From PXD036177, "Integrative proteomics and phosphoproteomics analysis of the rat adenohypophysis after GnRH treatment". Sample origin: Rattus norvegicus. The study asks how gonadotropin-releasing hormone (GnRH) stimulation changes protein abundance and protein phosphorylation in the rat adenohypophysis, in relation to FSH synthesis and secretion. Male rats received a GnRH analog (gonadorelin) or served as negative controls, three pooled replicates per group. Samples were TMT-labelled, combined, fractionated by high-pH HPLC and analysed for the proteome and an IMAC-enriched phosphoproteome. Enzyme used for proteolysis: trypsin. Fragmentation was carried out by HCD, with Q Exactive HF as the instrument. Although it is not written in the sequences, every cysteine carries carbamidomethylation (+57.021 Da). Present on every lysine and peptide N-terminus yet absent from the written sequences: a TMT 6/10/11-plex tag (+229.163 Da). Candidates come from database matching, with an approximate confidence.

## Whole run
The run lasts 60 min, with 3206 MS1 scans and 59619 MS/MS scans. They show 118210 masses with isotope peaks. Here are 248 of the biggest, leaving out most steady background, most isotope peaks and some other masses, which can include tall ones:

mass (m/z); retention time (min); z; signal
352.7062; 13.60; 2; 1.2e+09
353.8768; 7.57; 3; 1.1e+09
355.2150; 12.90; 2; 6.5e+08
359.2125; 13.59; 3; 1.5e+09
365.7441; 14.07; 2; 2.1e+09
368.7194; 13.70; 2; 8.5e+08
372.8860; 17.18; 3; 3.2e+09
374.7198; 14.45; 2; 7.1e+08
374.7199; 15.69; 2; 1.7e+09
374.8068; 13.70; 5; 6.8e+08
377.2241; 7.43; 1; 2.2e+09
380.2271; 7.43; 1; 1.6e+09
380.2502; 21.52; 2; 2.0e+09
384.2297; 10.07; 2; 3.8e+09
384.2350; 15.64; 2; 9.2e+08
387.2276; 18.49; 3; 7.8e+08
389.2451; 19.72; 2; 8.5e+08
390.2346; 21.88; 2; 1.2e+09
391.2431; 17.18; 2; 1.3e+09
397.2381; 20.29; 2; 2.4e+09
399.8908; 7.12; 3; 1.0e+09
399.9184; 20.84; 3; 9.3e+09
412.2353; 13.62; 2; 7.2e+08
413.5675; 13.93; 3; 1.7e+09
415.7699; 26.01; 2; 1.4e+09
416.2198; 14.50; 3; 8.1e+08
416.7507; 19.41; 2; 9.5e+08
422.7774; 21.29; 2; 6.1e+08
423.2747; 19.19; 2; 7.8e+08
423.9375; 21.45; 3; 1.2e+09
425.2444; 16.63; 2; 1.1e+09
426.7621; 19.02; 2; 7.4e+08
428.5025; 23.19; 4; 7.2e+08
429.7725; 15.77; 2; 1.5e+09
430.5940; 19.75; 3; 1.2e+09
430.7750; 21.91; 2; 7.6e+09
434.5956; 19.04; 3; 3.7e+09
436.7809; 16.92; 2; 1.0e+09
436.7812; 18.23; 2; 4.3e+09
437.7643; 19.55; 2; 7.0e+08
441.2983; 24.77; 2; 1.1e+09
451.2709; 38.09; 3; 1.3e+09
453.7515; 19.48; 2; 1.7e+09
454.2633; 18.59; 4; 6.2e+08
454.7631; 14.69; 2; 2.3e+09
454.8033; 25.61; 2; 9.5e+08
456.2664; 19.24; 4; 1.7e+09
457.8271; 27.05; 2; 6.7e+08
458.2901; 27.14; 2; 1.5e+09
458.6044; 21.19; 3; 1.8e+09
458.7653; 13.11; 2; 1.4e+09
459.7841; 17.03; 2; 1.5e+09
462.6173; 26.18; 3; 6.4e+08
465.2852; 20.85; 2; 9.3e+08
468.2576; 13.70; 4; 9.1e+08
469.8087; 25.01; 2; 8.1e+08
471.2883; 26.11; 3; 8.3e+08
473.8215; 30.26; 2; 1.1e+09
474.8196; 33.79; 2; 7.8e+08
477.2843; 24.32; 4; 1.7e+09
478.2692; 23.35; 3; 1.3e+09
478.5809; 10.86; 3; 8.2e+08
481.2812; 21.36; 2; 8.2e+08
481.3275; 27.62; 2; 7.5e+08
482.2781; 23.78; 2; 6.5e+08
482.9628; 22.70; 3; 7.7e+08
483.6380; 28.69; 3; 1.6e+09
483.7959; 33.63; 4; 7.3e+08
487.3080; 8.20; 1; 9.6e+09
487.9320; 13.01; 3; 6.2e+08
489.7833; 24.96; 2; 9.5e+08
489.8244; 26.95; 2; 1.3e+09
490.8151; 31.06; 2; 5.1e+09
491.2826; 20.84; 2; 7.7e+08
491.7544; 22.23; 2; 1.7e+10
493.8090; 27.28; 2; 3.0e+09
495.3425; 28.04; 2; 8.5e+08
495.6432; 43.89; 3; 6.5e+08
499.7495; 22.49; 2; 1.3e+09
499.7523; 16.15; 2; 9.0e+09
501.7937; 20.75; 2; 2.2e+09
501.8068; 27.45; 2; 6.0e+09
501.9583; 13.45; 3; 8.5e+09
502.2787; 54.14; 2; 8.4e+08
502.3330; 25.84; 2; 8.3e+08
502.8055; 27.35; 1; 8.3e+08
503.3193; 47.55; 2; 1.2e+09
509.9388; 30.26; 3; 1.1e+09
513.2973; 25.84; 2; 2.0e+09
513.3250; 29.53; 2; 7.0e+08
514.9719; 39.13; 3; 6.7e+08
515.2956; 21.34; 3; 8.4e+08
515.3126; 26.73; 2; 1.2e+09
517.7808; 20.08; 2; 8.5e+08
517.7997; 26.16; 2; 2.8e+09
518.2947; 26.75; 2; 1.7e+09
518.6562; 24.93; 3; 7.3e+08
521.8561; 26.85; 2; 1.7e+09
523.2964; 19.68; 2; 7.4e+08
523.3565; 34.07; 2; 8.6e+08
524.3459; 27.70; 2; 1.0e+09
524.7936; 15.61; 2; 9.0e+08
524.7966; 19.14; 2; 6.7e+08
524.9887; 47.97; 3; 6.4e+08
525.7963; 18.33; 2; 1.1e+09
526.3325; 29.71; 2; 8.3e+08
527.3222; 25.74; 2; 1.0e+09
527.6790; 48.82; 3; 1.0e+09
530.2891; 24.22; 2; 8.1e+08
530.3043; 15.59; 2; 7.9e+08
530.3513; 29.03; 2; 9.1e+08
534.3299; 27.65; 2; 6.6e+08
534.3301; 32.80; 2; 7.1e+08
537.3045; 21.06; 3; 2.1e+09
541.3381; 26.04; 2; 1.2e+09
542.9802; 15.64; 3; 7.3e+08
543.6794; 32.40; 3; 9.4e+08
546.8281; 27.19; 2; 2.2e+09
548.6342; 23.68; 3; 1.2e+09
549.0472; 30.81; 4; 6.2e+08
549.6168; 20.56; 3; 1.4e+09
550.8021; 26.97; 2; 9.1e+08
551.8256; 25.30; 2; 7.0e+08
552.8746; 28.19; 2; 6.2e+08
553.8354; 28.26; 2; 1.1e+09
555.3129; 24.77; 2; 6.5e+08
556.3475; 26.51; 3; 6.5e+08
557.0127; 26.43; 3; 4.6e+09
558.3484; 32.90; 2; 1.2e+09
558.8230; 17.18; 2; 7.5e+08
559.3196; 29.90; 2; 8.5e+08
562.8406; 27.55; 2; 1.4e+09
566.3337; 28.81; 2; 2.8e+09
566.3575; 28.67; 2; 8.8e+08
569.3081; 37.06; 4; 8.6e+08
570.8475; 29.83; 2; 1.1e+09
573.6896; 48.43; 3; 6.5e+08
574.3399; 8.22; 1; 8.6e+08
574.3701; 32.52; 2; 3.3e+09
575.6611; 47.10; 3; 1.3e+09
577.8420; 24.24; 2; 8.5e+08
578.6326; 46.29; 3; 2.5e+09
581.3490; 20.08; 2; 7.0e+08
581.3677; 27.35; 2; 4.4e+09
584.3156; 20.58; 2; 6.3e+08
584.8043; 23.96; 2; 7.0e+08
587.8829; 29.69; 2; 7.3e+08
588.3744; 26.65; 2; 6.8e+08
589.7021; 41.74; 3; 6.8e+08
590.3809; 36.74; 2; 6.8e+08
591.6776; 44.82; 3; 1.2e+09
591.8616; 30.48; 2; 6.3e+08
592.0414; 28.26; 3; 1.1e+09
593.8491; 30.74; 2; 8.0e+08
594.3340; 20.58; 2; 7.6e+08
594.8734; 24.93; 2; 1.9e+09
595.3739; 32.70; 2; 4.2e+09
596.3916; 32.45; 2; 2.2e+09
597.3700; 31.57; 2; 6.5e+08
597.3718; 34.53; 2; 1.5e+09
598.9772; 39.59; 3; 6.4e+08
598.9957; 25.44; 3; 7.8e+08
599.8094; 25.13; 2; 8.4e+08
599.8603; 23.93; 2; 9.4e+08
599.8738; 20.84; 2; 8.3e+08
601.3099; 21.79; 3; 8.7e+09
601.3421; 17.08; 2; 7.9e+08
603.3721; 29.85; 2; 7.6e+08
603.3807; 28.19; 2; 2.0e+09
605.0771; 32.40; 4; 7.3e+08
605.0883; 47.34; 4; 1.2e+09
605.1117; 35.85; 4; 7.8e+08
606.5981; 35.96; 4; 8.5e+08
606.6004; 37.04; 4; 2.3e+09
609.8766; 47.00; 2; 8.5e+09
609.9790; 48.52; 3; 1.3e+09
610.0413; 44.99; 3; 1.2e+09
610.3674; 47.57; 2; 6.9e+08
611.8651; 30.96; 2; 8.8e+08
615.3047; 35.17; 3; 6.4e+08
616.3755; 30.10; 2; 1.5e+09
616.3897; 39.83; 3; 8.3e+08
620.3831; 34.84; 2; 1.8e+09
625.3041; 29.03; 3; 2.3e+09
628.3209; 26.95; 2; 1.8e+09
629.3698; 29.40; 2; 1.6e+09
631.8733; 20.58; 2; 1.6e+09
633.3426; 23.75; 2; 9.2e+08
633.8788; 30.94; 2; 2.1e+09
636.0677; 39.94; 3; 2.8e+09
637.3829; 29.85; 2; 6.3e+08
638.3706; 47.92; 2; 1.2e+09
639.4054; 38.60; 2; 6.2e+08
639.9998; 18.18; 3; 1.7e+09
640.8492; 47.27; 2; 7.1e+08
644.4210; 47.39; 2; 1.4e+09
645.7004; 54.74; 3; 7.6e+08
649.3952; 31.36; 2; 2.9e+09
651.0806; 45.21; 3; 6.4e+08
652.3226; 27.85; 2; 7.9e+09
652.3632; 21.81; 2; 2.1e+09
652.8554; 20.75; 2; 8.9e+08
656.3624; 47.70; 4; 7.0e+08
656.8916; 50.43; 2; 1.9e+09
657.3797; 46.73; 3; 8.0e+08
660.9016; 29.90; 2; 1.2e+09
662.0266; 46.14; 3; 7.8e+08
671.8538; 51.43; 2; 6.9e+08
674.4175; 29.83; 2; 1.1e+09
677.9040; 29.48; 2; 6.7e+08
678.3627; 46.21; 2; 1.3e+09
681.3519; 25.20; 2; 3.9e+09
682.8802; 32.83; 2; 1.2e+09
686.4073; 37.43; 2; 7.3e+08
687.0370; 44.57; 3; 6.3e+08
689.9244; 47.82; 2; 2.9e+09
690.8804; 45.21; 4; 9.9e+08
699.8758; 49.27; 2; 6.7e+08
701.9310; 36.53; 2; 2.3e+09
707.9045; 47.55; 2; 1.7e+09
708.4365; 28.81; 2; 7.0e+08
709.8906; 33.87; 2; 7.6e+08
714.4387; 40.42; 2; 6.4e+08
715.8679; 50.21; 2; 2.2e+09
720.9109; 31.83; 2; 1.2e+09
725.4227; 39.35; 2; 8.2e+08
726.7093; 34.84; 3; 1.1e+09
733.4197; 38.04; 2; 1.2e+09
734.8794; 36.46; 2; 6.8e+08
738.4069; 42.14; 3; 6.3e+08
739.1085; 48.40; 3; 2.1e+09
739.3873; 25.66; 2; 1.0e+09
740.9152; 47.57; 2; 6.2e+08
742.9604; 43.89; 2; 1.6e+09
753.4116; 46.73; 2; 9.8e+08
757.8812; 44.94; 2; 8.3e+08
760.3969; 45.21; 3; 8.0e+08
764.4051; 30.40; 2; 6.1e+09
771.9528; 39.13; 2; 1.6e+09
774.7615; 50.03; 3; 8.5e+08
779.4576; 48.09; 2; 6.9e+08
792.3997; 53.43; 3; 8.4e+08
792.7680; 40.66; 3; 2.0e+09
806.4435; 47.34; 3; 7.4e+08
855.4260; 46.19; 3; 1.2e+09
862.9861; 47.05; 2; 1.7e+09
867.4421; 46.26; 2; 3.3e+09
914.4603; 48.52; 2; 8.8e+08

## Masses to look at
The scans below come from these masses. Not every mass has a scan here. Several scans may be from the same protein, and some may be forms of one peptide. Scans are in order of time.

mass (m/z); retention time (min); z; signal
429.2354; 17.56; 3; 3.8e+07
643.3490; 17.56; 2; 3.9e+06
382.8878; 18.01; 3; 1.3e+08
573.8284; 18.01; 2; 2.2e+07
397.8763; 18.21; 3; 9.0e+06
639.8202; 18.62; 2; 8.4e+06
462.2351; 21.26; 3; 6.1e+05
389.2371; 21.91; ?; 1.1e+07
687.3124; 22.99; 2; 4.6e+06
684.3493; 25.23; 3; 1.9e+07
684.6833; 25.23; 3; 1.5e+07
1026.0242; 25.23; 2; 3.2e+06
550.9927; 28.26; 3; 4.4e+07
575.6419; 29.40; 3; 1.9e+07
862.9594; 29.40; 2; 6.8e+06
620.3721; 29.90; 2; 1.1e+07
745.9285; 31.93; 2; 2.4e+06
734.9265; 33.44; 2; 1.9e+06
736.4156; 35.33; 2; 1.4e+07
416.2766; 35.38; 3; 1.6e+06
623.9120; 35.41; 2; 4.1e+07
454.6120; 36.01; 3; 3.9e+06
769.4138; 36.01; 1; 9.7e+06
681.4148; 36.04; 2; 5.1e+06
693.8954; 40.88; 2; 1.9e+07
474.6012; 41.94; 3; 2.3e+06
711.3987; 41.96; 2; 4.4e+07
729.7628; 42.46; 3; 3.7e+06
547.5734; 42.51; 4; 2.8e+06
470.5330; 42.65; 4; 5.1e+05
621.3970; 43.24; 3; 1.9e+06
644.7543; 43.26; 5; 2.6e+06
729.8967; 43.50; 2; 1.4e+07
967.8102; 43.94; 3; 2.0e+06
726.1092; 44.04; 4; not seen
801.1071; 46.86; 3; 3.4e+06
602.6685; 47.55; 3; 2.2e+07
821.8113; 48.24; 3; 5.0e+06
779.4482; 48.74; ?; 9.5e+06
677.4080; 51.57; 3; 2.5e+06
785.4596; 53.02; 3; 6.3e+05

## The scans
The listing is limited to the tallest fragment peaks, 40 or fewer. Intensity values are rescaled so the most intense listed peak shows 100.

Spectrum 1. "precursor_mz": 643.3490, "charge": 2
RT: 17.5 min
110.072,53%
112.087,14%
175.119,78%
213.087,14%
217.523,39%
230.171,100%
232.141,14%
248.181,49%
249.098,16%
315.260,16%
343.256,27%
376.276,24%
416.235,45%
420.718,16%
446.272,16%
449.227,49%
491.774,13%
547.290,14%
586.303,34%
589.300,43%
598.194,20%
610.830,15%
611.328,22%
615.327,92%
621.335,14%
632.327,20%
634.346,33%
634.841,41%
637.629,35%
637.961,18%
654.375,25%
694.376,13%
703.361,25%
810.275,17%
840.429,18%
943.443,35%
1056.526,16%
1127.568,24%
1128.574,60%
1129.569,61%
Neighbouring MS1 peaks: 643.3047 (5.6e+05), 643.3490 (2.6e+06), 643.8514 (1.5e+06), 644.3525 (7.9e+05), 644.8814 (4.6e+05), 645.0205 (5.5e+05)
Peak assignments:
- 175.119: y1
- 446.272: y4
- 654.375: y6
- 943.443: y8
- 343.256: b1
- 632.327: b3
- 703.361: b4
- 840.429: b5
- 420.718: b5 2+
- 449.227: b6 2+
- 547.290: b8-H2O 2+
- 315.260: a1
- 634.346: p-H2O 2+
- 634.841: p-NH3 2+
- 110.072: Imm-H
- 112.087: Imm-R-NH3
- 230.171: cleaved tag
Proposed peptide: LCEAHGITR [99%]

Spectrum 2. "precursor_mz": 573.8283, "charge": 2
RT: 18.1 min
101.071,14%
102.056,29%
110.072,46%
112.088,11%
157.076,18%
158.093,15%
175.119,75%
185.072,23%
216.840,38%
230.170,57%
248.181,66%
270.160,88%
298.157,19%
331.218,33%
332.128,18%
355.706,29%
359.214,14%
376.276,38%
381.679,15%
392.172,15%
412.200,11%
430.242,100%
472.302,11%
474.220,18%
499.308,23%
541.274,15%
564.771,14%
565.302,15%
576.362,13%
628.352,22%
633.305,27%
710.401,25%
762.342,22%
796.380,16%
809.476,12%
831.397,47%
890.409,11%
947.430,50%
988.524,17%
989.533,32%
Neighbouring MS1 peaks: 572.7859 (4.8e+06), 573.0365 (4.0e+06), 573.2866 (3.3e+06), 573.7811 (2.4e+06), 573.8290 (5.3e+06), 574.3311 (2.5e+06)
Peak assignments:
- 175.119: y1
- 359.214: b1
- 472.302: b2
- 710.401: b4
- 355.706: b4 2+
- 809.476: b5
- 158.093: y1-NH3
- 331.218: a1
- 102.056: Imm-E
- 110.072: Imm-H
- 112.088: Imm-R-NH3
- 230.170: cleaved tag
Proposed peptide: ELTHVYR [95%]

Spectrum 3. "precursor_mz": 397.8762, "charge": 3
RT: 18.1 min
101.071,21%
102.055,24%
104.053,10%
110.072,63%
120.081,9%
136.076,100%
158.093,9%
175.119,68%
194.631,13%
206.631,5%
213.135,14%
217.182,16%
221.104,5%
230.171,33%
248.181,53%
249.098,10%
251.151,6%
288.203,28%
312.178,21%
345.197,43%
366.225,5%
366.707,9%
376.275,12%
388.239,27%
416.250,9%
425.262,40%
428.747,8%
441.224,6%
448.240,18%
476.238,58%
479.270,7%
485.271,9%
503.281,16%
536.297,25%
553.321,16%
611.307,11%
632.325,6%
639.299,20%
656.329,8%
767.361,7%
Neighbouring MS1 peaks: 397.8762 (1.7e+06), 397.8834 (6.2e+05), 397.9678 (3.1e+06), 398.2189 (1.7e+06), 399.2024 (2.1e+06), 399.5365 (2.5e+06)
Peak assignments:
- 175.119: y1
- 288.203: y2
- 425.262: y3
- 213.135: y3 2+
- 553.321: y4
- 345.197: b1
- 476.238: b2
- 639.299: b3
- 767.361: b4
- 158.093: y1-NH3
- 536.297: y4-NH3
- 448.240: a2
- 611.307: a3
- 251.151: int. HL
- 101.071: Imm-Q
- 104.053: Imm-M
- 110.072: Imm-H
- 136.076: Imm-Y
- 230.171: cleaved tag
Proposed peptide: DMYQHLR [99%]

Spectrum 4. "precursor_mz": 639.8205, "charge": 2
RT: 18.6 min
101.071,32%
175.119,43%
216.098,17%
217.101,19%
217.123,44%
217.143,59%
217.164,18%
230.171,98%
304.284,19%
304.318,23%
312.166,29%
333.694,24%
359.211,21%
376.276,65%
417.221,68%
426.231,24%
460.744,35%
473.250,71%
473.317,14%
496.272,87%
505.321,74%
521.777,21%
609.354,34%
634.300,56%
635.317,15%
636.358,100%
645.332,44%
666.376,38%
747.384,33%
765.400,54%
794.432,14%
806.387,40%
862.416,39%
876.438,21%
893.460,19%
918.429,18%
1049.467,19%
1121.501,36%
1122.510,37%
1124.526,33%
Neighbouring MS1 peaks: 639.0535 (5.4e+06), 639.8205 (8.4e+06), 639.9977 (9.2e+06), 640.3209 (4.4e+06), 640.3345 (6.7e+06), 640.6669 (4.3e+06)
Peak assignments:
- 175.119: y1
- 417.221: y3
- 645.332: y5
- 918.429: y8
- 634.300: b4
- 747.384: b5
- 862.416: b6
- 101.071: Imm-Q
- 230.171: cleaved tag
Proposed peptide: MGTDIDQNR [98%]
Looks chimeric with: EHLGQGSSQEMEK (3+), giving y1 376.276, b2 496.272, y2 505.321, b3 609.354, y3 636.358, b4 666.376, y4 765.400, b5 794.432, y5 893.460

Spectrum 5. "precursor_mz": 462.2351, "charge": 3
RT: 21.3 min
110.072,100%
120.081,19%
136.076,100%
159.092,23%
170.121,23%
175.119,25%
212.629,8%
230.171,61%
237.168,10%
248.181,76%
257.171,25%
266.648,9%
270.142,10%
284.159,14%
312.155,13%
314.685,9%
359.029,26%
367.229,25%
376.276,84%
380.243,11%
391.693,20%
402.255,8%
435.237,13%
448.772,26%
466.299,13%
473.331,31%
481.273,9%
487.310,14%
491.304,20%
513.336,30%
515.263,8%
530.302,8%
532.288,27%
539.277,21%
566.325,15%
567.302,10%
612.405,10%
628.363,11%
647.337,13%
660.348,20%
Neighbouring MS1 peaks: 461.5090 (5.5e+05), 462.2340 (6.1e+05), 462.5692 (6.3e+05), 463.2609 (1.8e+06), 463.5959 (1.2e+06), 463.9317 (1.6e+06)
Peak assignments:
- 175.119: y1
- 435.237: y3
- 532.288: y4
- 266.648: y4 2+
- 660.348: y6
- 212.629: b2 2+
- 539.277: b3
- 270.142: b3 2+
- 391.693: b5 2+
- 515.263: y4-NH3
- 110.072: Imm-H
- 136.076: Imm-Y
- 159.092: Imm-W
- 230.171: cleaved tag
Proposed peptide: GHDWGAPPYR [90%]

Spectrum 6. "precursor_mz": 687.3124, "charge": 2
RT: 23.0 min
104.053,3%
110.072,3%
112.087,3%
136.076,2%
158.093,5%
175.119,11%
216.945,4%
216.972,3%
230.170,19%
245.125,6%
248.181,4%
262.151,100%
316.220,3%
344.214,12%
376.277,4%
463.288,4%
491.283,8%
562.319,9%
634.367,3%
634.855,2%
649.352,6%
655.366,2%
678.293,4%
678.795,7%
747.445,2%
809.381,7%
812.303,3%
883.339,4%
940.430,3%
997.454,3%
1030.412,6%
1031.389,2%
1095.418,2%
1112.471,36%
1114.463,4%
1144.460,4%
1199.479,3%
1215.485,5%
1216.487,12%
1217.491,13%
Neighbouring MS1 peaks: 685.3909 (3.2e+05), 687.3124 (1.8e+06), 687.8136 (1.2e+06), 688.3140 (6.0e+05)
Peak assignments:
- 175.119: y1
- 262.151: y2
- 812.303: y7
- 883.339: y8
- 1030.412: y9
- 344.214: b1
- 491.283: b2
- 562.319: b3
- 649.352: b4
- 809.381: b5
- 940.430: b6
- 1112.471: b8
- 158.093: y1-NH3
- 245.125: y2-NH3
- 316.220: a1
- 463.288: a2
- 678.795: p-NH3 2+
- 104.053: Imm-M
- 112.087: Imm-R-NH3
- 230.170: cleaved tag
Proposed peptide: NFASCMGDSR [99%]

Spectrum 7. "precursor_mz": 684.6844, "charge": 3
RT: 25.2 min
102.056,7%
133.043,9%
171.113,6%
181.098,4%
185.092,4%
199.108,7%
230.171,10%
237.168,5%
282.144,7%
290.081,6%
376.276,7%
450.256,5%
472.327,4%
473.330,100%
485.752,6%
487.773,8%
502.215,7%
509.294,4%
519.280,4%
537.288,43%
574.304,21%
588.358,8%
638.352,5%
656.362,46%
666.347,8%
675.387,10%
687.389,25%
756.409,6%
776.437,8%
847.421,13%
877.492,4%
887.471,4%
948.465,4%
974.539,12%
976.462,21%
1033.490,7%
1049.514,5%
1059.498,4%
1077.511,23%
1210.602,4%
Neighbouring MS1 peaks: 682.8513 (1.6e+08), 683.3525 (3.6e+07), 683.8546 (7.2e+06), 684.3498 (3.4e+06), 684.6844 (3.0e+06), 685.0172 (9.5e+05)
Peak assignments:
- 376.276: y1
- 473.330: y2
- 237.168: y2 2+
- 588.358: y3
- 675.387: y4
- 776.437: y5
- 877.492: y6
- 974.539: y7
- 487.773: y7 2+
- 574.304: b3
- 687.389: b4
- 847.421: b5
- 976.462: b6
- 1077.511: b7
- 1059.498: b7-H2O
- 948.465: a6
- 1049.514: a7
- 171.113: int. TP-CO
- 181.098: int. TP-H2O
- 199.108: int. TP
- 290.081: int. CE
- 502.215: int. PTTSD
- 102.056: Imm-E
- 133.043: Imm-C(cam)
- 230.171: cleaved tag
Proposed peptide: NTELCETPTTSDPK via the M+1 peak [99%]

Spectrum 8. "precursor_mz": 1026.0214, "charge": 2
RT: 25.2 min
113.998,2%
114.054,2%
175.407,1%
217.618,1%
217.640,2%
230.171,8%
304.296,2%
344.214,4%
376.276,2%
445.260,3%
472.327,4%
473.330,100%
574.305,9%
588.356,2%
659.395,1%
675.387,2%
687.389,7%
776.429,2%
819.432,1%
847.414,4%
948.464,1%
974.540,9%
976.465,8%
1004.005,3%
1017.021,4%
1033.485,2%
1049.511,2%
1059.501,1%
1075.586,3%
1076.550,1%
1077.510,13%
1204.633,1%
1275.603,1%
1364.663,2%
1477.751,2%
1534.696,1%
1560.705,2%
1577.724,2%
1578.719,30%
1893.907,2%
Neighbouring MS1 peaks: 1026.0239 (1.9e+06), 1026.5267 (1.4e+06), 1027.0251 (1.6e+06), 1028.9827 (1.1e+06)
Peak assignments:
- 376.276: y1
- 473.330: y2
- 588.356: y3
- 675.387: y4
- 776.429: y5
- 974.540: y7
- 1075.586: y8
- 1204.633: y9
- 1364.663: y10
- 1477.751: y11
- 344.214: b1
- 445.260: b2
- 574.305: b3
- 687.389: b4
- 847.414: b5
- 976.465: b6
- 1077.510: b7
- 1275.603: b9
- 1578.719: b12
- 1059.501: b7-H2O
- 1560.705: b12-H2O
- 659.395: a4
- 948.464: a6
- 1049.511: a7
- 1017.021: p-H2O 2+
- 230.171: cleaved tag
Proposed peptide: NTELCETPTTSDPK [99%]

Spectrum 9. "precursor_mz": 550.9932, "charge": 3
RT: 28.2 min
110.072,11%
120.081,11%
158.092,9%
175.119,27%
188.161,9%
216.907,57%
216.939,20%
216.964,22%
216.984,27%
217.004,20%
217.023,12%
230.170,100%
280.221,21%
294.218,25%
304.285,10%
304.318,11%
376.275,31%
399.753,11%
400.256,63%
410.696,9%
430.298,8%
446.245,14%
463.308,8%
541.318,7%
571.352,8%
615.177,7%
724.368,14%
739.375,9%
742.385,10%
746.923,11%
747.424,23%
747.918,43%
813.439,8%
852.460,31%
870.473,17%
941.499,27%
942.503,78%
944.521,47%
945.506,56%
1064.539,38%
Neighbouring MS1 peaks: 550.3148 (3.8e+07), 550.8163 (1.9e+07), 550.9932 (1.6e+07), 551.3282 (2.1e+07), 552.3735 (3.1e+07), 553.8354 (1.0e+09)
Peak assignments:
- 175.119: y1
- 739.375: y6
- 852.460: y7
- 1064.539: y9
- 294.218: b1 2+
- 400.256: b3 2+
- 571.352: b6 2+
- 158.092: y1-NH3
- 120.081: Imm-F
- 230.170: cleaved tag
Proposed peptide: KPDITQTSFR [98%]

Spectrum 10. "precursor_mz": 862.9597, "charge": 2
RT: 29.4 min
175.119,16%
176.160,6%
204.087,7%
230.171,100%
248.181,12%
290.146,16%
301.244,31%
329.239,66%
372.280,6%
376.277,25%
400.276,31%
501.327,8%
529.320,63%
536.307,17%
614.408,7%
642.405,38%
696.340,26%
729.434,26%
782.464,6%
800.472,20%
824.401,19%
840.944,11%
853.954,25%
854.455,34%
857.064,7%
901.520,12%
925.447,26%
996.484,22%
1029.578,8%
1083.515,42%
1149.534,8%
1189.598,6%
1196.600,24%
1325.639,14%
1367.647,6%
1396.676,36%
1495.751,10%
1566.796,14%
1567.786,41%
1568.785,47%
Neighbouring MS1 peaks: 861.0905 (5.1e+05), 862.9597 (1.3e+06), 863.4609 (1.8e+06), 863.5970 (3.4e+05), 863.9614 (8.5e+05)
Peak assignments:
- 376.277: y1
- 536.307: y2
- 696.340: y3
- 824.401: y4
- 925.447: y5
- 996.484: y6
- 1083.515: y7
- 1196.600: y8
- 1325.639: y9
- 1396.676: y10
- 329.239: b1
- 400.276: b2
- 529.320: b3
- 642.405: b4
- 729.434: b5
- 800.472: b6
- 901.520: b7
- 1029.578: b8
- 1189.598: b9
- 782.464: b6-H2O
- 301.244: a1
- 372.280: a2
- 501.327: a3
- 614.408: a4
- 853.954: p-H2O 2+
- 854.455: p-NH3 2+
- 230.171: cleaved tag
Proposed peptide: VAELSATQCCK [99%]

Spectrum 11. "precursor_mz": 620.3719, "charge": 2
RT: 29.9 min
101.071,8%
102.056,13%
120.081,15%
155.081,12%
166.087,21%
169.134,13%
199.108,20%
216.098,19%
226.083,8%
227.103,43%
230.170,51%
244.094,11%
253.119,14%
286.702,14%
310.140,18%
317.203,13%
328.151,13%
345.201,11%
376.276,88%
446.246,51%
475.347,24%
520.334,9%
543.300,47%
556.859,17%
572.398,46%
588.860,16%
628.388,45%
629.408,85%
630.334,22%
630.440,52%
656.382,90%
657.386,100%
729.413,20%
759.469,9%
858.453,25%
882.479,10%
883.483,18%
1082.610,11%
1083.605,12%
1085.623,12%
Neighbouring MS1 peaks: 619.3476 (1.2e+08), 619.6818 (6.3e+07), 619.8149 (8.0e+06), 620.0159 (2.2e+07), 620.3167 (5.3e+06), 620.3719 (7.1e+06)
Peak assignments:
- 376.276: y1
- 520.334: y3
- 345.201: b1
- 317.203: a1
- 230.170: cleaved tag
Proposed peptide: DLYVSGK [50%]
Looks chimeric with: SEPIPETNEGPVK (3+), giving b2 446.246, y2 475.347, b3 543.300, y3 572.398, b4 656.382, b6 882.479

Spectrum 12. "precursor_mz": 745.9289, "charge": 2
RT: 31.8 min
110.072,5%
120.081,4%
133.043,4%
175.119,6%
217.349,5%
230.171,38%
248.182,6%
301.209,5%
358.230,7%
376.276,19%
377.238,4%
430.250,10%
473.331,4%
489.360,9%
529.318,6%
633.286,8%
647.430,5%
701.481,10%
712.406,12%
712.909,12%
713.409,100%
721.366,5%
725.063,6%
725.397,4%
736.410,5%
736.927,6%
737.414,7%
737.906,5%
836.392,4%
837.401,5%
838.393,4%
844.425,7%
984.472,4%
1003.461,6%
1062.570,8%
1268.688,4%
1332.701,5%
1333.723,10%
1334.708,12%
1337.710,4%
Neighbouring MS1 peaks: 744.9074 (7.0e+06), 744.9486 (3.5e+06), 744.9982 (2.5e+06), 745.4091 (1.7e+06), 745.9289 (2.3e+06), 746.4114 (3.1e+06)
Peak assignments:
- 376.276: y1
- 647.430: y4
- 358.230: b1
- 844.425: b5
- 736.927: p-H2O 2+
- 737.414: p-NH3 2+
- 230.171: cleaved tag
Proposed peptide: QLEEDISAK [90%]

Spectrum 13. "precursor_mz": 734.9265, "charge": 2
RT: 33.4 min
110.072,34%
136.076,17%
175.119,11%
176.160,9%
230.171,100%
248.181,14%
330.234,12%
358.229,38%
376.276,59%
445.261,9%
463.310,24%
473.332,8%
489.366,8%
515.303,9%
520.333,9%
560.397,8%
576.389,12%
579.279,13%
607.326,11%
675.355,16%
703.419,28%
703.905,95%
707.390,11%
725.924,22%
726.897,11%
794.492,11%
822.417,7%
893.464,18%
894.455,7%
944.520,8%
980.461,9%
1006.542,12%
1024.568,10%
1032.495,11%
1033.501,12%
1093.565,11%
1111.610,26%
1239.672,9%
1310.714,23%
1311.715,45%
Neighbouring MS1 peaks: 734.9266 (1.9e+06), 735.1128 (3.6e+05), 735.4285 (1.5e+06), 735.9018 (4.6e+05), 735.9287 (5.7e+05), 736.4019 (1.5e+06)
Peak assignments:
- 376.276: y1
- 463.310: y2
- 576.389: y3
- 794.492: y5
- 1024.568: y7
- 1111.610: y8
- 358.229: b1
- 445.261: b2
- 675.355: b4
- 822.417: b5
- 893.464: b6
- 1006.542: b7
- 1093.565: b8
- 330.234: a1
- 725.924: p-H2O 2+
- 230.171: cleaved tag
Proposed peptide: QSTEFAISK [99%]

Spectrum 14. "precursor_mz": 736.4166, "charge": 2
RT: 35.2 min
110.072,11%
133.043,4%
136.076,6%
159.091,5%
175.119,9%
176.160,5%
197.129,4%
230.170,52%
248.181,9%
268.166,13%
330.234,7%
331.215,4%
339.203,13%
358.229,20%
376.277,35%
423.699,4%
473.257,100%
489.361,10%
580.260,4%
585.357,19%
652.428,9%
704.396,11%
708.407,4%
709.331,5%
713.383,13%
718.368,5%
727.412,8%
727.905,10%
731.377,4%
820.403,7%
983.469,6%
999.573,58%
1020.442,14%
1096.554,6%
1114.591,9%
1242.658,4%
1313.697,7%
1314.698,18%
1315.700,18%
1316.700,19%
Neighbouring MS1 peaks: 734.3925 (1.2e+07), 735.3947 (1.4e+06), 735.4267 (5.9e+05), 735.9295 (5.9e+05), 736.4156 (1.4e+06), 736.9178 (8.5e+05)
Peak assignments:
- 376.277: y1
- 489.361: y2
- 652.428: y3
- 999.573: y6
- 1114.591: y7
- 358.229: b1
- 473.257: b2
- 820.403: b5
- 983.469: b6
- 1096.554: b7
- 330.234: a1
- 727.412: p-H2O 2+
- 727.905: p-NH3 2+
- 136.076: Imm-Y
- 230.170: cleaved tag
Proposed peptide: QDPSYYLK [99%]

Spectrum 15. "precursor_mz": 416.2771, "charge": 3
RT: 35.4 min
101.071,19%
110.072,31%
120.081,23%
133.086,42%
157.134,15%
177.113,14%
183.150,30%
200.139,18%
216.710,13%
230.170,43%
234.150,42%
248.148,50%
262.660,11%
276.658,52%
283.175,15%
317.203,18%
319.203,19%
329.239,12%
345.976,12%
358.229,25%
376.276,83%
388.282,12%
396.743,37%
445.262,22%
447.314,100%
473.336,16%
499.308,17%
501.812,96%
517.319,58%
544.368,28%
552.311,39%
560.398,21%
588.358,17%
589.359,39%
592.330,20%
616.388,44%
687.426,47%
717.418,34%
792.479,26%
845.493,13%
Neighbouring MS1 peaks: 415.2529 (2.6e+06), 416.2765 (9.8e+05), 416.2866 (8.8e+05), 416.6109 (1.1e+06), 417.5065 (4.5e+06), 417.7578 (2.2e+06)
Peak assignments:
- 376.276: y1
- 447.314: y2
- 560.398: y3
- 329.239: b1
- 517.319: b3
- 616.388: b4
- 687.426: b5
- 499.308: b3-H2O
- 230.170: cleaved tag
Proposed peptide: VTSVALAK [99%]

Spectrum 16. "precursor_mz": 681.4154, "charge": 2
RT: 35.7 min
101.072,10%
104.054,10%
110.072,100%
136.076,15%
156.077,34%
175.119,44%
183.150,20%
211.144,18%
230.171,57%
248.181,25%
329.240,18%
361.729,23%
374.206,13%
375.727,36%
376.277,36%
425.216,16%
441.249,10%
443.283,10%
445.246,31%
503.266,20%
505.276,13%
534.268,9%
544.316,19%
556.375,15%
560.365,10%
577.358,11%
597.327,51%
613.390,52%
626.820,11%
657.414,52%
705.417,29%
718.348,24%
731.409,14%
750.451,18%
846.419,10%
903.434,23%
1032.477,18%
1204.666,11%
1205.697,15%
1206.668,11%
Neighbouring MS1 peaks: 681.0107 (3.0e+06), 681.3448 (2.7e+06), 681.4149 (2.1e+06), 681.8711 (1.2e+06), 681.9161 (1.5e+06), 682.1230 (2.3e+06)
Peak assignments:
- 376.277: y1
- 560.365: y3
- 657.414: y4
- 329.240: b1
- 577.358: b3
- 705.417: b4
- 101.072: Imm-Q
- 230.171: cleaved tag
Proposed peptide: VTFQPPSK [98%]

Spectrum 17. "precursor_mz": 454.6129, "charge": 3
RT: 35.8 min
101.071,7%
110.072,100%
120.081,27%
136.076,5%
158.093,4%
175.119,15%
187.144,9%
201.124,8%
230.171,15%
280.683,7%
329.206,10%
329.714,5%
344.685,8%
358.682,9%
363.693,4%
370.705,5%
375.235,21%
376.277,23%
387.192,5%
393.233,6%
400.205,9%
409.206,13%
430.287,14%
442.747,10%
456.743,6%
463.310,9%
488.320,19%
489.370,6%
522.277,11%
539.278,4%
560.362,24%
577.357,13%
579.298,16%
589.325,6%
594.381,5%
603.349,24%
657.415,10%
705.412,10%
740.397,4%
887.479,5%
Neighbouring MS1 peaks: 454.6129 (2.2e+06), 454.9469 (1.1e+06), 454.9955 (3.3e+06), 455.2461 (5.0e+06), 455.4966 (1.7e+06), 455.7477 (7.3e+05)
Same neutral mass as scan 16, in a different charge state and at about the same time. Shared peaks include that scan's b3, b4, y1, y3 and y4.
Peak assignments:
- 376.277: y1
- 463.310: y2
- 560.362: y3
- 280.683: y3 2+
- 657.415: y4
- 329.206: y4 2+
- 430.287: b2
- 577.357: b3
- 705.412: b4
- 101.071: Imm-Q
- 120.081: Imm-F
- 230.171: cleaved tag
Proposed peptide: VTFQPPSK [99%]
Looks chimeric with: YEGHTIFHDISLR (4+), giving y1 175.119, y3 375.235, y4 488.320, b2 522.277, b3 579.298, y5 603.349, y7 887.479

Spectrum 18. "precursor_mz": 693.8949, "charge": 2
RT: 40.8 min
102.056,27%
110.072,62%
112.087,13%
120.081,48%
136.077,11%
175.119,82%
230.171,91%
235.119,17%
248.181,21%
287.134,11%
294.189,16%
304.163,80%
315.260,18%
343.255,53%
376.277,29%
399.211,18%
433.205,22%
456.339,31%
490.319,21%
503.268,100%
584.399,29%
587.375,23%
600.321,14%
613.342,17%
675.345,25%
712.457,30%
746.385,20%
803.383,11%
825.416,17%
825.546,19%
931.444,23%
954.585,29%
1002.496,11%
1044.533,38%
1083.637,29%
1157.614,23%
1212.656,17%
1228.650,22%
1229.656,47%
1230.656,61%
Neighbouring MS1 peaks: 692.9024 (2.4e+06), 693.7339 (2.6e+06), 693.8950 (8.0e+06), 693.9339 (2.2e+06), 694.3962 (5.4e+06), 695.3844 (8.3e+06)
Peak assignments:
- 175.119: y1
- 304.163: y2
- 433.205: y3
- 803.383: y6
- 931.444: y7
- 1044.533: y8
- 343.255: b1
- 456.339: b2
- 584.399: b3
- 712.457: b4
- 825.546: b5
- 954.585: b6
- 287.134: y2-NH3
- 315.260: a1
- 102.056: Imm-E
- 112.087: Imm-R-NH3
- 230.171: cleaved tag
Proposed peptide: LIQQLEEER [99%]

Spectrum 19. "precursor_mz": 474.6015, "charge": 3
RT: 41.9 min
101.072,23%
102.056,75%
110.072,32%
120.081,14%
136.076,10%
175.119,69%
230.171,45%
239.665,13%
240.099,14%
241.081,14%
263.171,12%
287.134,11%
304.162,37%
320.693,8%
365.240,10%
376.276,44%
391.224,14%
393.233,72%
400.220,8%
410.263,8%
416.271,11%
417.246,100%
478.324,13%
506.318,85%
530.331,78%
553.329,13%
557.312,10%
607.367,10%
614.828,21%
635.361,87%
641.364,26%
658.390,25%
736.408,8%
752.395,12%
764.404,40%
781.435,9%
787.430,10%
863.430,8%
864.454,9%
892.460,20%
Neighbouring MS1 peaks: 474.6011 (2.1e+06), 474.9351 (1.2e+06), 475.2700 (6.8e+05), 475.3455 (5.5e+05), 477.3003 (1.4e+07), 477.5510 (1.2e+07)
Peak assignments:
- 175.119: y1
- 304.162: y2
- 417.246: y3
- 530.331: y4
- 658.390: y5
- 787.430: y6
- 393.233: b1
- 506.318: b2
- 635.361: b3
- 764.404: b4
- 892.460: b5
- 287.134: y2-NH3
- 400.220: y3-NH3
- 641.364: y5-NH3
- 320.693: y5-H2O 2+
- 365.240: a1
- 478.324: a2
- 607.367: a3
- 736.408: a4
- 101.072: Imm-Q
- 102.056: Imm-E
- 136.076: Imm-Y
- 230.171: cleaved tag
Proposed peptide: YIEEQLLER [99%]

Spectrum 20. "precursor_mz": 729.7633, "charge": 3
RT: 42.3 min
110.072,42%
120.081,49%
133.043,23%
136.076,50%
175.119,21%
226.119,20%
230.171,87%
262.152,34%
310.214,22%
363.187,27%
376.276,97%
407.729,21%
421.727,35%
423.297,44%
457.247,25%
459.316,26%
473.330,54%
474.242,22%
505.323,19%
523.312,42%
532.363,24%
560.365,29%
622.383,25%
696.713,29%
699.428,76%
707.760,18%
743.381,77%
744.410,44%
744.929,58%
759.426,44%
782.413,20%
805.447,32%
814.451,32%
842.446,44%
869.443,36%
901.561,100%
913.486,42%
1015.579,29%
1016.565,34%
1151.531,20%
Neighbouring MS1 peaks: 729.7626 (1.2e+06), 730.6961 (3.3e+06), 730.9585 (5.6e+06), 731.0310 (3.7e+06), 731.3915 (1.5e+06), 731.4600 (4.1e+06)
Peak assignments:
- 376.276: y1
- 505.323: y2
- 699.428: y4
- 744.929: b10 2+
- 230.171: cleaved tag
Proposed peptide: GDEILAATMKPPEK [60%] / NGKEQYVPPRSPK [10%]
Another sequence also explains some of the peaks.
Looks chimeric with: EDPTAVACTFSCVM[Oxidation]K (3+), giving b2 474.242, y2 523.312, y3 622.383, b5 743.381, y4 782.413, b6 842.446, y5 869.443, b7 913.486

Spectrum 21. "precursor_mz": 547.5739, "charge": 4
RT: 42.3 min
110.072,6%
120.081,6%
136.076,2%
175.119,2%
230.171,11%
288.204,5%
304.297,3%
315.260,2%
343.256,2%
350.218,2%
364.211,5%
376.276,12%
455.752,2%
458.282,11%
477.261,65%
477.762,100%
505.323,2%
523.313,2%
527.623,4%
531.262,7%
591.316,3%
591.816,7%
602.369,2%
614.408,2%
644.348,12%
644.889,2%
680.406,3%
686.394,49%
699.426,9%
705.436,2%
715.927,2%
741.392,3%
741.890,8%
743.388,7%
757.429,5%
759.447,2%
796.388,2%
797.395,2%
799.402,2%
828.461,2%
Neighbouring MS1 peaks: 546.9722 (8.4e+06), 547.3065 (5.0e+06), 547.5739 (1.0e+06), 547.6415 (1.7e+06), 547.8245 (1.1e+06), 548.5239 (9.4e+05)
Peak assignments:
- 376.276: y1
- 505.323: y2
- 602.369: y3
- 699.426: y4
- 350.218: y4 2+
- 644.889: y7 2+
- 680.406: y8 2+
- 715.927: y9 2+
- 531.262: b3
- 644.348: b4
- 757.429: b5
- 828.461: b6
- 230.171: cleaved tag
Proposed peptide: GDEILAATMKPPEK [99%]

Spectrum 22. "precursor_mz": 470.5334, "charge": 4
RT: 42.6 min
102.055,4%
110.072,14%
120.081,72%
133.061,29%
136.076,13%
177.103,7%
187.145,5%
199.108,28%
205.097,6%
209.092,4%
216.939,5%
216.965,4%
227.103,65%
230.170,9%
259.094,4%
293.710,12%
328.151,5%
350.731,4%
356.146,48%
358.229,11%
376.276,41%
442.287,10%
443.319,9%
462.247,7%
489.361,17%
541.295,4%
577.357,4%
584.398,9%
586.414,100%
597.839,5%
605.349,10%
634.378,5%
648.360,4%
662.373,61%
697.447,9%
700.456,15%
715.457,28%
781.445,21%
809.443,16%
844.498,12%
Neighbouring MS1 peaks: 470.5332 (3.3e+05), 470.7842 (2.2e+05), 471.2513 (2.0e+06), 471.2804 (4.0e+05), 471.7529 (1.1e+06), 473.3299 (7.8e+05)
Peak assignments:
- 376.276: y1
- 489.361: y2
- 700.456: y4
- 350.731: y4 2+
- 541.295: y7 2+
- 597.839: y8 2+
- 648.360: y9 2+
- 358.229: b2
- 584.398: b4
- 781.445: y12-NH3 2+
- 443.319: a3
- 462.247: int. HPNI
- 102.055: Imm-E
- 110.072: Imm-H
- 230.170: cleaved tag
Proposed peptide: AGLLTLEDHPNIK [90%] / AGLLTLEDHNPIK [10%]
The peaks leave doubt about the order of one residue pair.

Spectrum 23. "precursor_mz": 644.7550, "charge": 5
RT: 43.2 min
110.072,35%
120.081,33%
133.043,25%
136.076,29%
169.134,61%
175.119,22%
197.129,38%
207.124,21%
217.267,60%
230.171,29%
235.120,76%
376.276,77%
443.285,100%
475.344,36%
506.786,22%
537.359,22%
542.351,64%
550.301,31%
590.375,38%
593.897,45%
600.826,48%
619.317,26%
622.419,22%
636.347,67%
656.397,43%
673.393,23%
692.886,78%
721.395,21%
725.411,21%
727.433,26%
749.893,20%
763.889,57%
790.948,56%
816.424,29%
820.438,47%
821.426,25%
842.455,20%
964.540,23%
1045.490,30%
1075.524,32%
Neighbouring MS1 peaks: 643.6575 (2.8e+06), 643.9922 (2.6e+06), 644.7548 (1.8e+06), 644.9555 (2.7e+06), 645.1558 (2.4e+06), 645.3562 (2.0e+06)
Peak assignments:
- 376.276: y1
- 475.344: y2
- 590.375: y3
- 727.433: y4
- 842.455: y5
- 506.786: y7 2+
- 550.301: y8 2+
- 600.826: y9 2+
- 636.347: y10 2+
- 692.886: y11 2+
- 790.948: y13 2+
- 964.540: y16 2+
- 721.395: y18 3+
- 443.285: b3
- 542.351: b4
- 656.397: b5
- 816.424: b6
- 763.889: b12 2+
- 820.438: b13 2+
- 169.134: int. PV-CO
- 197.129: int. PV
- 207.124: int. PH-CO
- 235.120: int. PH
- 110.072: Imm-H
- 133.043: Imm-C(cam)
- 230.171: cleaved tag
Proposed peptide: GGVVNCLEPHPHLPVLATSGLDHDVK [99%]

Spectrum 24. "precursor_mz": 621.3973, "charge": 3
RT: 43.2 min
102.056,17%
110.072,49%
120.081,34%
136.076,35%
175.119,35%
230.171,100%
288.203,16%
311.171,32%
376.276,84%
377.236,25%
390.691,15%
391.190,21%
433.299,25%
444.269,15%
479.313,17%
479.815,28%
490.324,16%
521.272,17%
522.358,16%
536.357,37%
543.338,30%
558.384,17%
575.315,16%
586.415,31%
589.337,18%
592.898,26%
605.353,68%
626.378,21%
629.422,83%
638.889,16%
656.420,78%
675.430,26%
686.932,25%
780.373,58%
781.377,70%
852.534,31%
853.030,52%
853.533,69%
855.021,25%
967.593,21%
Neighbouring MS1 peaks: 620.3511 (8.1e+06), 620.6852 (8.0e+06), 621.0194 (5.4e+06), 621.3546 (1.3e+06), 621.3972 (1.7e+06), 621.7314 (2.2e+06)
Peak assignments:
- 376.276: y1
- 586.415: y3
- 629.422: y7 2+
- 686.932: y8 2+
- 377.236: b1
- 490.324: b2
- 605.353: b3
- 638.889: b7 2+
- 120.081: Imm-F
- 230.171: cleaved tag
Proposed peptide: FIN[Deamidated]SINKPLK [99%]

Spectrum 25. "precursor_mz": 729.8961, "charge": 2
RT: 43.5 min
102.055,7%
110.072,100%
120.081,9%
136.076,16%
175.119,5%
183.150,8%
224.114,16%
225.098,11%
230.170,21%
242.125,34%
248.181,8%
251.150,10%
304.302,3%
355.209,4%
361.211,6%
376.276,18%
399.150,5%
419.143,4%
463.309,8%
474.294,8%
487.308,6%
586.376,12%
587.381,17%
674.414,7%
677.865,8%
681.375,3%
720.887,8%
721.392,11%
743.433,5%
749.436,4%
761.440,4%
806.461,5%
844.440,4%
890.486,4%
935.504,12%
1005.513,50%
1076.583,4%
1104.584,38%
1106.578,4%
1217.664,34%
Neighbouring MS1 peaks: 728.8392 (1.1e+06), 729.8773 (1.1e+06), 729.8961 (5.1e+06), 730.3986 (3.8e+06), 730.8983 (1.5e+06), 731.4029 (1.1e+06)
Peak assignments: none
Proposed peptide: unidentified

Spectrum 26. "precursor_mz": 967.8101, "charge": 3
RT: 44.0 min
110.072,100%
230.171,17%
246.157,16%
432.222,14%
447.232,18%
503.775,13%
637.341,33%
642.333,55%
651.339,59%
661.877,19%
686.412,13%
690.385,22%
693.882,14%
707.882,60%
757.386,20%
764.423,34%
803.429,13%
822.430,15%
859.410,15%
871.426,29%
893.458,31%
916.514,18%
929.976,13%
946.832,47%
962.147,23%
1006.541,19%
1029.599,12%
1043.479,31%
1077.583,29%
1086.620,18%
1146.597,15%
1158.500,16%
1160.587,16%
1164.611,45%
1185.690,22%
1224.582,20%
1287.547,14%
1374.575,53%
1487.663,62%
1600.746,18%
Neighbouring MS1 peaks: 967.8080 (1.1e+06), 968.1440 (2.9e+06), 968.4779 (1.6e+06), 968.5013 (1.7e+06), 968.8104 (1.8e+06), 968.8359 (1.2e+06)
Peak assignments:
- 246.157: y2
- 432.222: y4
- 757.386: y7
- 871.426: y8
- 1043.479: y10
- 1158.500: y11
- 1287.547: y12
- 1374.575: y13
- 1487.663: y14
- 1600.746: y15
- 893.458: b6
- 1006.541: b7
- 1077.583: b8
- 1164.611: b9
- 651.339: b10 2+
- 707.882: b11 2+
- 764.423: b12 2+
- 929.976: b15 2+
- 1146.597: b9-H2O
- 110.072: Imm-H
- 230.171: cleaved tag
Proposed peptide: EVSYNALASHIISEDGDNPEVGEAR [99%]
Looks chimeric with: AGSNMLLIGVHGPTTPCEEVSM[Oxidation]K (3+), giving b6 803.429, b7 916.514, b8 1029.599, b9 1086.620, b10 1185.690, y8 1224.582

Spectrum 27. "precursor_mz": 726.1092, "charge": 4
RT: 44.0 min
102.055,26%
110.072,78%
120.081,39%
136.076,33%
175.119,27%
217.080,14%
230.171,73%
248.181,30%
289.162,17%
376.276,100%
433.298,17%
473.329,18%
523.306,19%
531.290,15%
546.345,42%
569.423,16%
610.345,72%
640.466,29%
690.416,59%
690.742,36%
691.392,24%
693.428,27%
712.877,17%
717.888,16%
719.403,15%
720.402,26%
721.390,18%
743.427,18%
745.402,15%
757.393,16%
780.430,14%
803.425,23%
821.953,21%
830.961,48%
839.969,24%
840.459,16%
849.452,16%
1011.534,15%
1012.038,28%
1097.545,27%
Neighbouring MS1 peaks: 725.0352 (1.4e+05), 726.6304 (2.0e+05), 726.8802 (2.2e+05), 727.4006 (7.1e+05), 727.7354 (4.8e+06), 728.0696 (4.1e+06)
Peak assignments:
- 175.119: y1
- 531.290: y5
- 757.393: y7
- 102.055: Imm-E
- 110.072: Imm-H
- 136.076: Imm-Y
- 230.171: cleaved tag
Proposed peptide: EVSYNALASHIISEDGDNPEVGEAR [60%]

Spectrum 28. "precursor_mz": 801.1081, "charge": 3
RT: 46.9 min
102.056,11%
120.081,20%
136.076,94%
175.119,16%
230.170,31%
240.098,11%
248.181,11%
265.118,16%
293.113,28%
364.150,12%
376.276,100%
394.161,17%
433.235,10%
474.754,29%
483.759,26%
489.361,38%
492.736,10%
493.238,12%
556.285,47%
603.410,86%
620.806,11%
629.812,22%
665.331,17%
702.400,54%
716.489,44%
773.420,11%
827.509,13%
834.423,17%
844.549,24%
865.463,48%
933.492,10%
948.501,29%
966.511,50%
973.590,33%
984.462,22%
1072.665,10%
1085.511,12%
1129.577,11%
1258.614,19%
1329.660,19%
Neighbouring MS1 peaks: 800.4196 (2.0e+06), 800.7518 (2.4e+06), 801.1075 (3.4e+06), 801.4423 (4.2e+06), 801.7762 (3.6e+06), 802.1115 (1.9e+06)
Peak assignments:
- 376.276: y1
- 489.361: y2
- 603.410: y3
- 716.489: y4
- 844.549: y5
- 973.590: y6
- 1072.665: y7
- 702.400: b5
- 865.463: b6
- 966.511: b7
- 1129.577: b8
- 1258.614: b9
- 1329.660: b10
- 948.501: b7-H2O
- 265.118: int. YT
- 293.113: int. YE
- 364.150: int. YEA
- 394.161: int. TYE
- 102.056: Imm-E
- 136.076: Imm-Y
- 230.170: cleaved tag
Proposed peptide: TTGNVYTYEAVEQLNIK [99%]

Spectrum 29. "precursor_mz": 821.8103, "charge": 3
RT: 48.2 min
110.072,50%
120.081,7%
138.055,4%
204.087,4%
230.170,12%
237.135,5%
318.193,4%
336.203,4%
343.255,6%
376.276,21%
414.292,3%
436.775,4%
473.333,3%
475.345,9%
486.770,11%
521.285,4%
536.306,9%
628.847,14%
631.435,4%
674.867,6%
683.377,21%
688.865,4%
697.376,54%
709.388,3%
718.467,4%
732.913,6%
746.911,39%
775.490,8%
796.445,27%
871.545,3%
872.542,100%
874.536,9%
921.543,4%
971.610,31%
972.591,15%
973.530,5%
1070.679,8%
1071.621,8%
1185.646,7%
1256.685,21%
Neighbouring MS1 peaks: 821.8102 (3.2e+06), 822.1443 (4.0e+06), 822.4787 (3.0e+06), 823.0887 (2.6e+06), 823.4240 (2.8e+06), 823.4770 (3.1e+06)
Peak assignments:
- 376.276: y1
- 475.345: y2
- 631.435: y4
- 718.467: y5
- 775.490: y6
- 872.542: y7
- 436.775: y7 2+
- 971.610: y8
- 1070.679: y9
- 343.255: b1
- 414.292: b2
- 1185.646: b9
- 1256.685: b10
- 697.376: b11 2+
- 746.911: b12 2+
- 796.445: b13 2+
- 688.865: b11-NH3 2+
- 473.333: a3
- 237.135: int. HV
- 336.203: int. HVV
- 110.072: Imm-H
- 230.170: cleaved tag
Proposed peptide: IASWADVVNAHVVPGSGVVK [99%]

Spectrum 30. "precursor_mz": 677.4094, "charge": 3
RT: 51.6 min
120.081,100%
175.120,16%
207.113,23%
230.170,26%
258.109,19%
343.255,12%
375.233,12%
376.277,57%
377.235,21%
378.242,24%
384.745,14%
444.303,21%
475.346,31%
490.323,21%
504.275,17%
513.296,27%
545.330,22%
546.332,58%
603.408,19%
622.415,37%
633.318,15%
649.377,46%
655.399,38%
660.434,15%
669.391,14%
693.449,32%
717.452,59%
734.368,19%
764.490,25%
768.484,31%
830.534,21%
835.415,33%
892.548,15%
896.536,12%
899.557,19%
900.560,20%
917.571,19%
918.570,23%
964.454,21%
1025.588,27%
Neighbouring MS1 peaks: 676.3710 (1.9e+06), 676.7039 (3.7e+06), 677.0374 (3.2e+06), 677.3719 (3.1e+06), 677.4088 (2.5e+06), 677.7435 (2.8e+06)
Peak assignments:
- 376.277: y1
- 475.346: y2
- 622.415: y3
- 693.449: y4
- 764.490: y5
- 892.548: y6
- 444.303: b2
- 655.399: b4
- 768.484: b5
- 896.536: b6
- 1025.588: b7
- 120.081: Imm-F
- 230.170: cleaved tag
Proposed peptide: TLPNIQEIQAAFVK [95%]
Looks chimeric with: LFIGGLSFETTEESLR (3+), giving y1 175.120, y3 375.233, b2 490.323, b3 603.408, y5 633.318, b4 660.434, b5 717.452, y6 734.368, b6 830.534, y7 835.415, b7 917.571

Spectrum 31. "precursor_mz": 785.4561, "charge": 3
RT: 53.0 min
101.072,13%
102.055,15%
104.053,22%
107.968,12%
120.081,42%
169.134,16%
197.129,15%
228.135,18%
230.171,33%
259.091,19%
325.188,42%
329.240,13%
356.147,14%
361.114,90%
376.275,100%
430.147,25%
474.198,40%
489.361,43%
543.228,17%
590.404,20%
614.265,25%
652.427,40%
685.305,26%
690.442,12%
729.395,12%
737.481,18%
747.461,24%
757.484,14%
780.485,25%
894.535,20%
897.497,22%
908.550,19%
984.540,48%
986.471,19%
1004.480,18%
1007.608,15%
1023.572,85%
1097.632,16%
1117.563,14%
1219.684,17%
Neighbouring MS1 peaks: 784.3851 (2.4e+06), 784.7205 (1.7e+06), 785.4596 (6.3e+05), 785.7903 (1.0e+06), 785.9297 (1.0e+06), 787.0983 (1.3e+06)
Peak assignments:
- 376.275: y1
- 489.361: y2
- 652.427: y3
- 780.485: y4
- 908.550: y5
- 1007.608: y6
- 329.240: b1
- 690.442: b4
- 747.461: b5
- 894.535: b6
- 1023.572: b7
- 1219.684: b9
- 169.134: int. PV-CO
- 197.129: int. PV
- 228.135: int. VQ
- 325.188: int. PVQ
- 101.072: Imm-Q
- 102.055: Imm-E
- 120.081: Imm-F
- 230.171: cleaved tag
Proposed peptide: VLFTGFEPVQVQQYIK [99%]

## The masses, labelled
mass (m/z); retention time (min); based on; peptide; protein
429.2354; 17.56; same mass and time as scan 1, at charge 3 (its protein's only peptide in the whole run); LCEAHGITR; Major urinary protein (P02761) (rests on one peptide)
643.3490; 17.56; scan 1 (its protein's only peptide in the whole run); LCEAHGITR; Major urinary protein (P02761) (rests on one peptide)
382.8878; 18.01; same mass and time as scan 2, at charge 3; ELTHVYR; Osbp
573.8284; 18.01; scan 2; ELTHVYR; Osbp
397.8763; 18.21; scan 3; DMYQHLR; Mbtps1
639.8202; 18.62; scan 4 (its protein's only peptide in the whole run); MGTDIDQNR; Cwf19l2 (rests on one peptide)
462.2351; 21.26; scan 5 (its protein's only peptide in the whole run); GHDWGAPPYR; Susd2 (rests on one peptide)
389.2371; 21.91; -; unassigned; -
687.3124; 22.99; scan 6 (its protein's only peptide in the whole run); NFASCMGDSR; Ivns1abp (rests on one peptide)
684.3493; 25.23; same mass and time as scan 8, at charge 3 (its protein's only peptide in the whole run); NTELCETPTTSDPK; Ubxn4 (rests on one peptide)
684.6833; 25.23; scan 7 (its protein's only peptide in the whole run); NTELCETPTTSDPK via the M+1 peak; Ubxn4 (rests on one peptide)
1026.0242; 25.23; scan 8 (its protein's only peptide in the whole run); NTELCETPTTSDPK; Ubxn4 (rests on one peptide)
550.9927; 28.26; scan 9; KPDITQTSFR; Ppil2
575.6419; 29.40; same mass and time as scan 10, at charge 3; VAELSATQCCK; Dcaf8
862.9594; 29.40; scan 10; VAELSATQCCK; Dcaf8
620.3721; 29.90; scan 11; DLYVSGK (uncertain); Ehbp1, if the peptide is right
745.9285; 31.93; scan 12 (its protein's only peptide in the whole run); QLEEDISAK; Tpm1 (rests on one peptide)
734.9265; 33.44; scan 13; QSTEFAISK; Mtmr10
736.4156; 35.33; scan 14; QDPSYYLK; Ppil2
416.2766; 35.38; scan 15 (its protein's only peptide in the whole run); VTSVALAK; Plbd2 (rests on one peptide)
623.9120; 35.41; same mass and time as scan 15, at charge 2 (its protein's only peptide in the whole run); VTSVALAK; Plbd2 (rests on one peptide)
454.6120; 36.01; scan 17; VTFQPPSK; Shtn1
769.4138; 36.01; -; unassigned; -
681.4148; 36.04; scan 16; VTFQPPSK; Shtn1
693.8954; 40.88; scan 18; LIQQLEEER; Shtn1
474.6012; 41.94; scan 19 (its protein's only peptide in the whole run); YIEEQLLER; Arl2bp (rests on one peptide)
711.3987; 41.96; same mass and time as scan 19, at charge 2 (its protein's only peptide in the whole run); YIEEQLLER; Arl2bp (rests on one peptide)
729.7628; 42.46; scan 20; GDEILAATMKPPEK (uncertain); Ppil2, if the peptide is right
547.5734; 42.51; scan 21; GDEILAATMKPPEK; Ppil2
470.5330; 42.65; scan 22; AGLLTLEDHPNIK; Mbtps1
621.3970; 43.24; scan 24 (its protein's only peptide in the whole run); FIN[Deamidated]SINKPLK; Pde8a (rests on one peptide)
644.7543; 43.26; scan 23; GGVVNCLEPHPHLPVLATSGLDHDVK; Dcaf8
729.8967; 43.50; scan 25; unassigned; -
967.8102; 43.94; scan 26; EVSYNALASHIISEDGDNPEVGEAR; Paxip1
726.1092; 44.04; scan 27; EVSYNALASHIISEDGDNPEVGEAR (uncertain); Paxip1, if the peptide is right
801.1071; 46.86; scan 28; TTGNVYTYEAVEQLNIK; Ppil2
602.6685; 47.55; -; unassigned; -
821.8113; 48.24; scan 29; IASWADVVNAHVVPGSGVVK; Umps
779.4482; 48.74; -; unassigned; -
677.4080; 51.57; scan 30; TLPNIQEIQAAFVK; Mtmr10
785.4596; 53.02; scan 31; VLFTGFEPVQVQQYIK; Paxip1

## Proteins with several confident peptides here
- Scans 3 and 22: 2 peptides of Membrane-bound transcription factor site-1 protease (Mbtps1, Q9WTZ3). These scans cover residues 112-124 and 663-669 of its 1052 residues.
- Scans 9, 14, 21 and 28: 4 peptides of RING-type E3 ubiquitin-protein ligase PPIL2 (Ppil2, A6JSN3). These scans cover residues 26-35, 121-137, 191-198 and 217-230 of its 546 residues. Scan 20 may belong here too.
- Scans 10 and 23: 2 peptides of DDB1- and CUL4-associated factor 8 (Dcaf8, Q5U2M6). These scans cover residues 258-268 and 472-497 of its 591 residues.
- Scans 13 and 30: 2 peptides of Myotubularin related protein 10 (Mtmr10, G3V810). These scans cover residues 337-350 and 516-524 of its 777 residues.
- Scans 16, 17 and 18: 2 peptides of Shootin-1 (Shtn1, A0MZ67). These scans cover residues 272-280 and 555-562 of its 633 residues.
- Scans 26 and 31: 2 peptides of PAX-interacting protein 1 (Paxip1, A0ABK0M0L4). These scans cover residues 39-63 and 917-932 of its 1119 residues. Scan 27 may belong here too.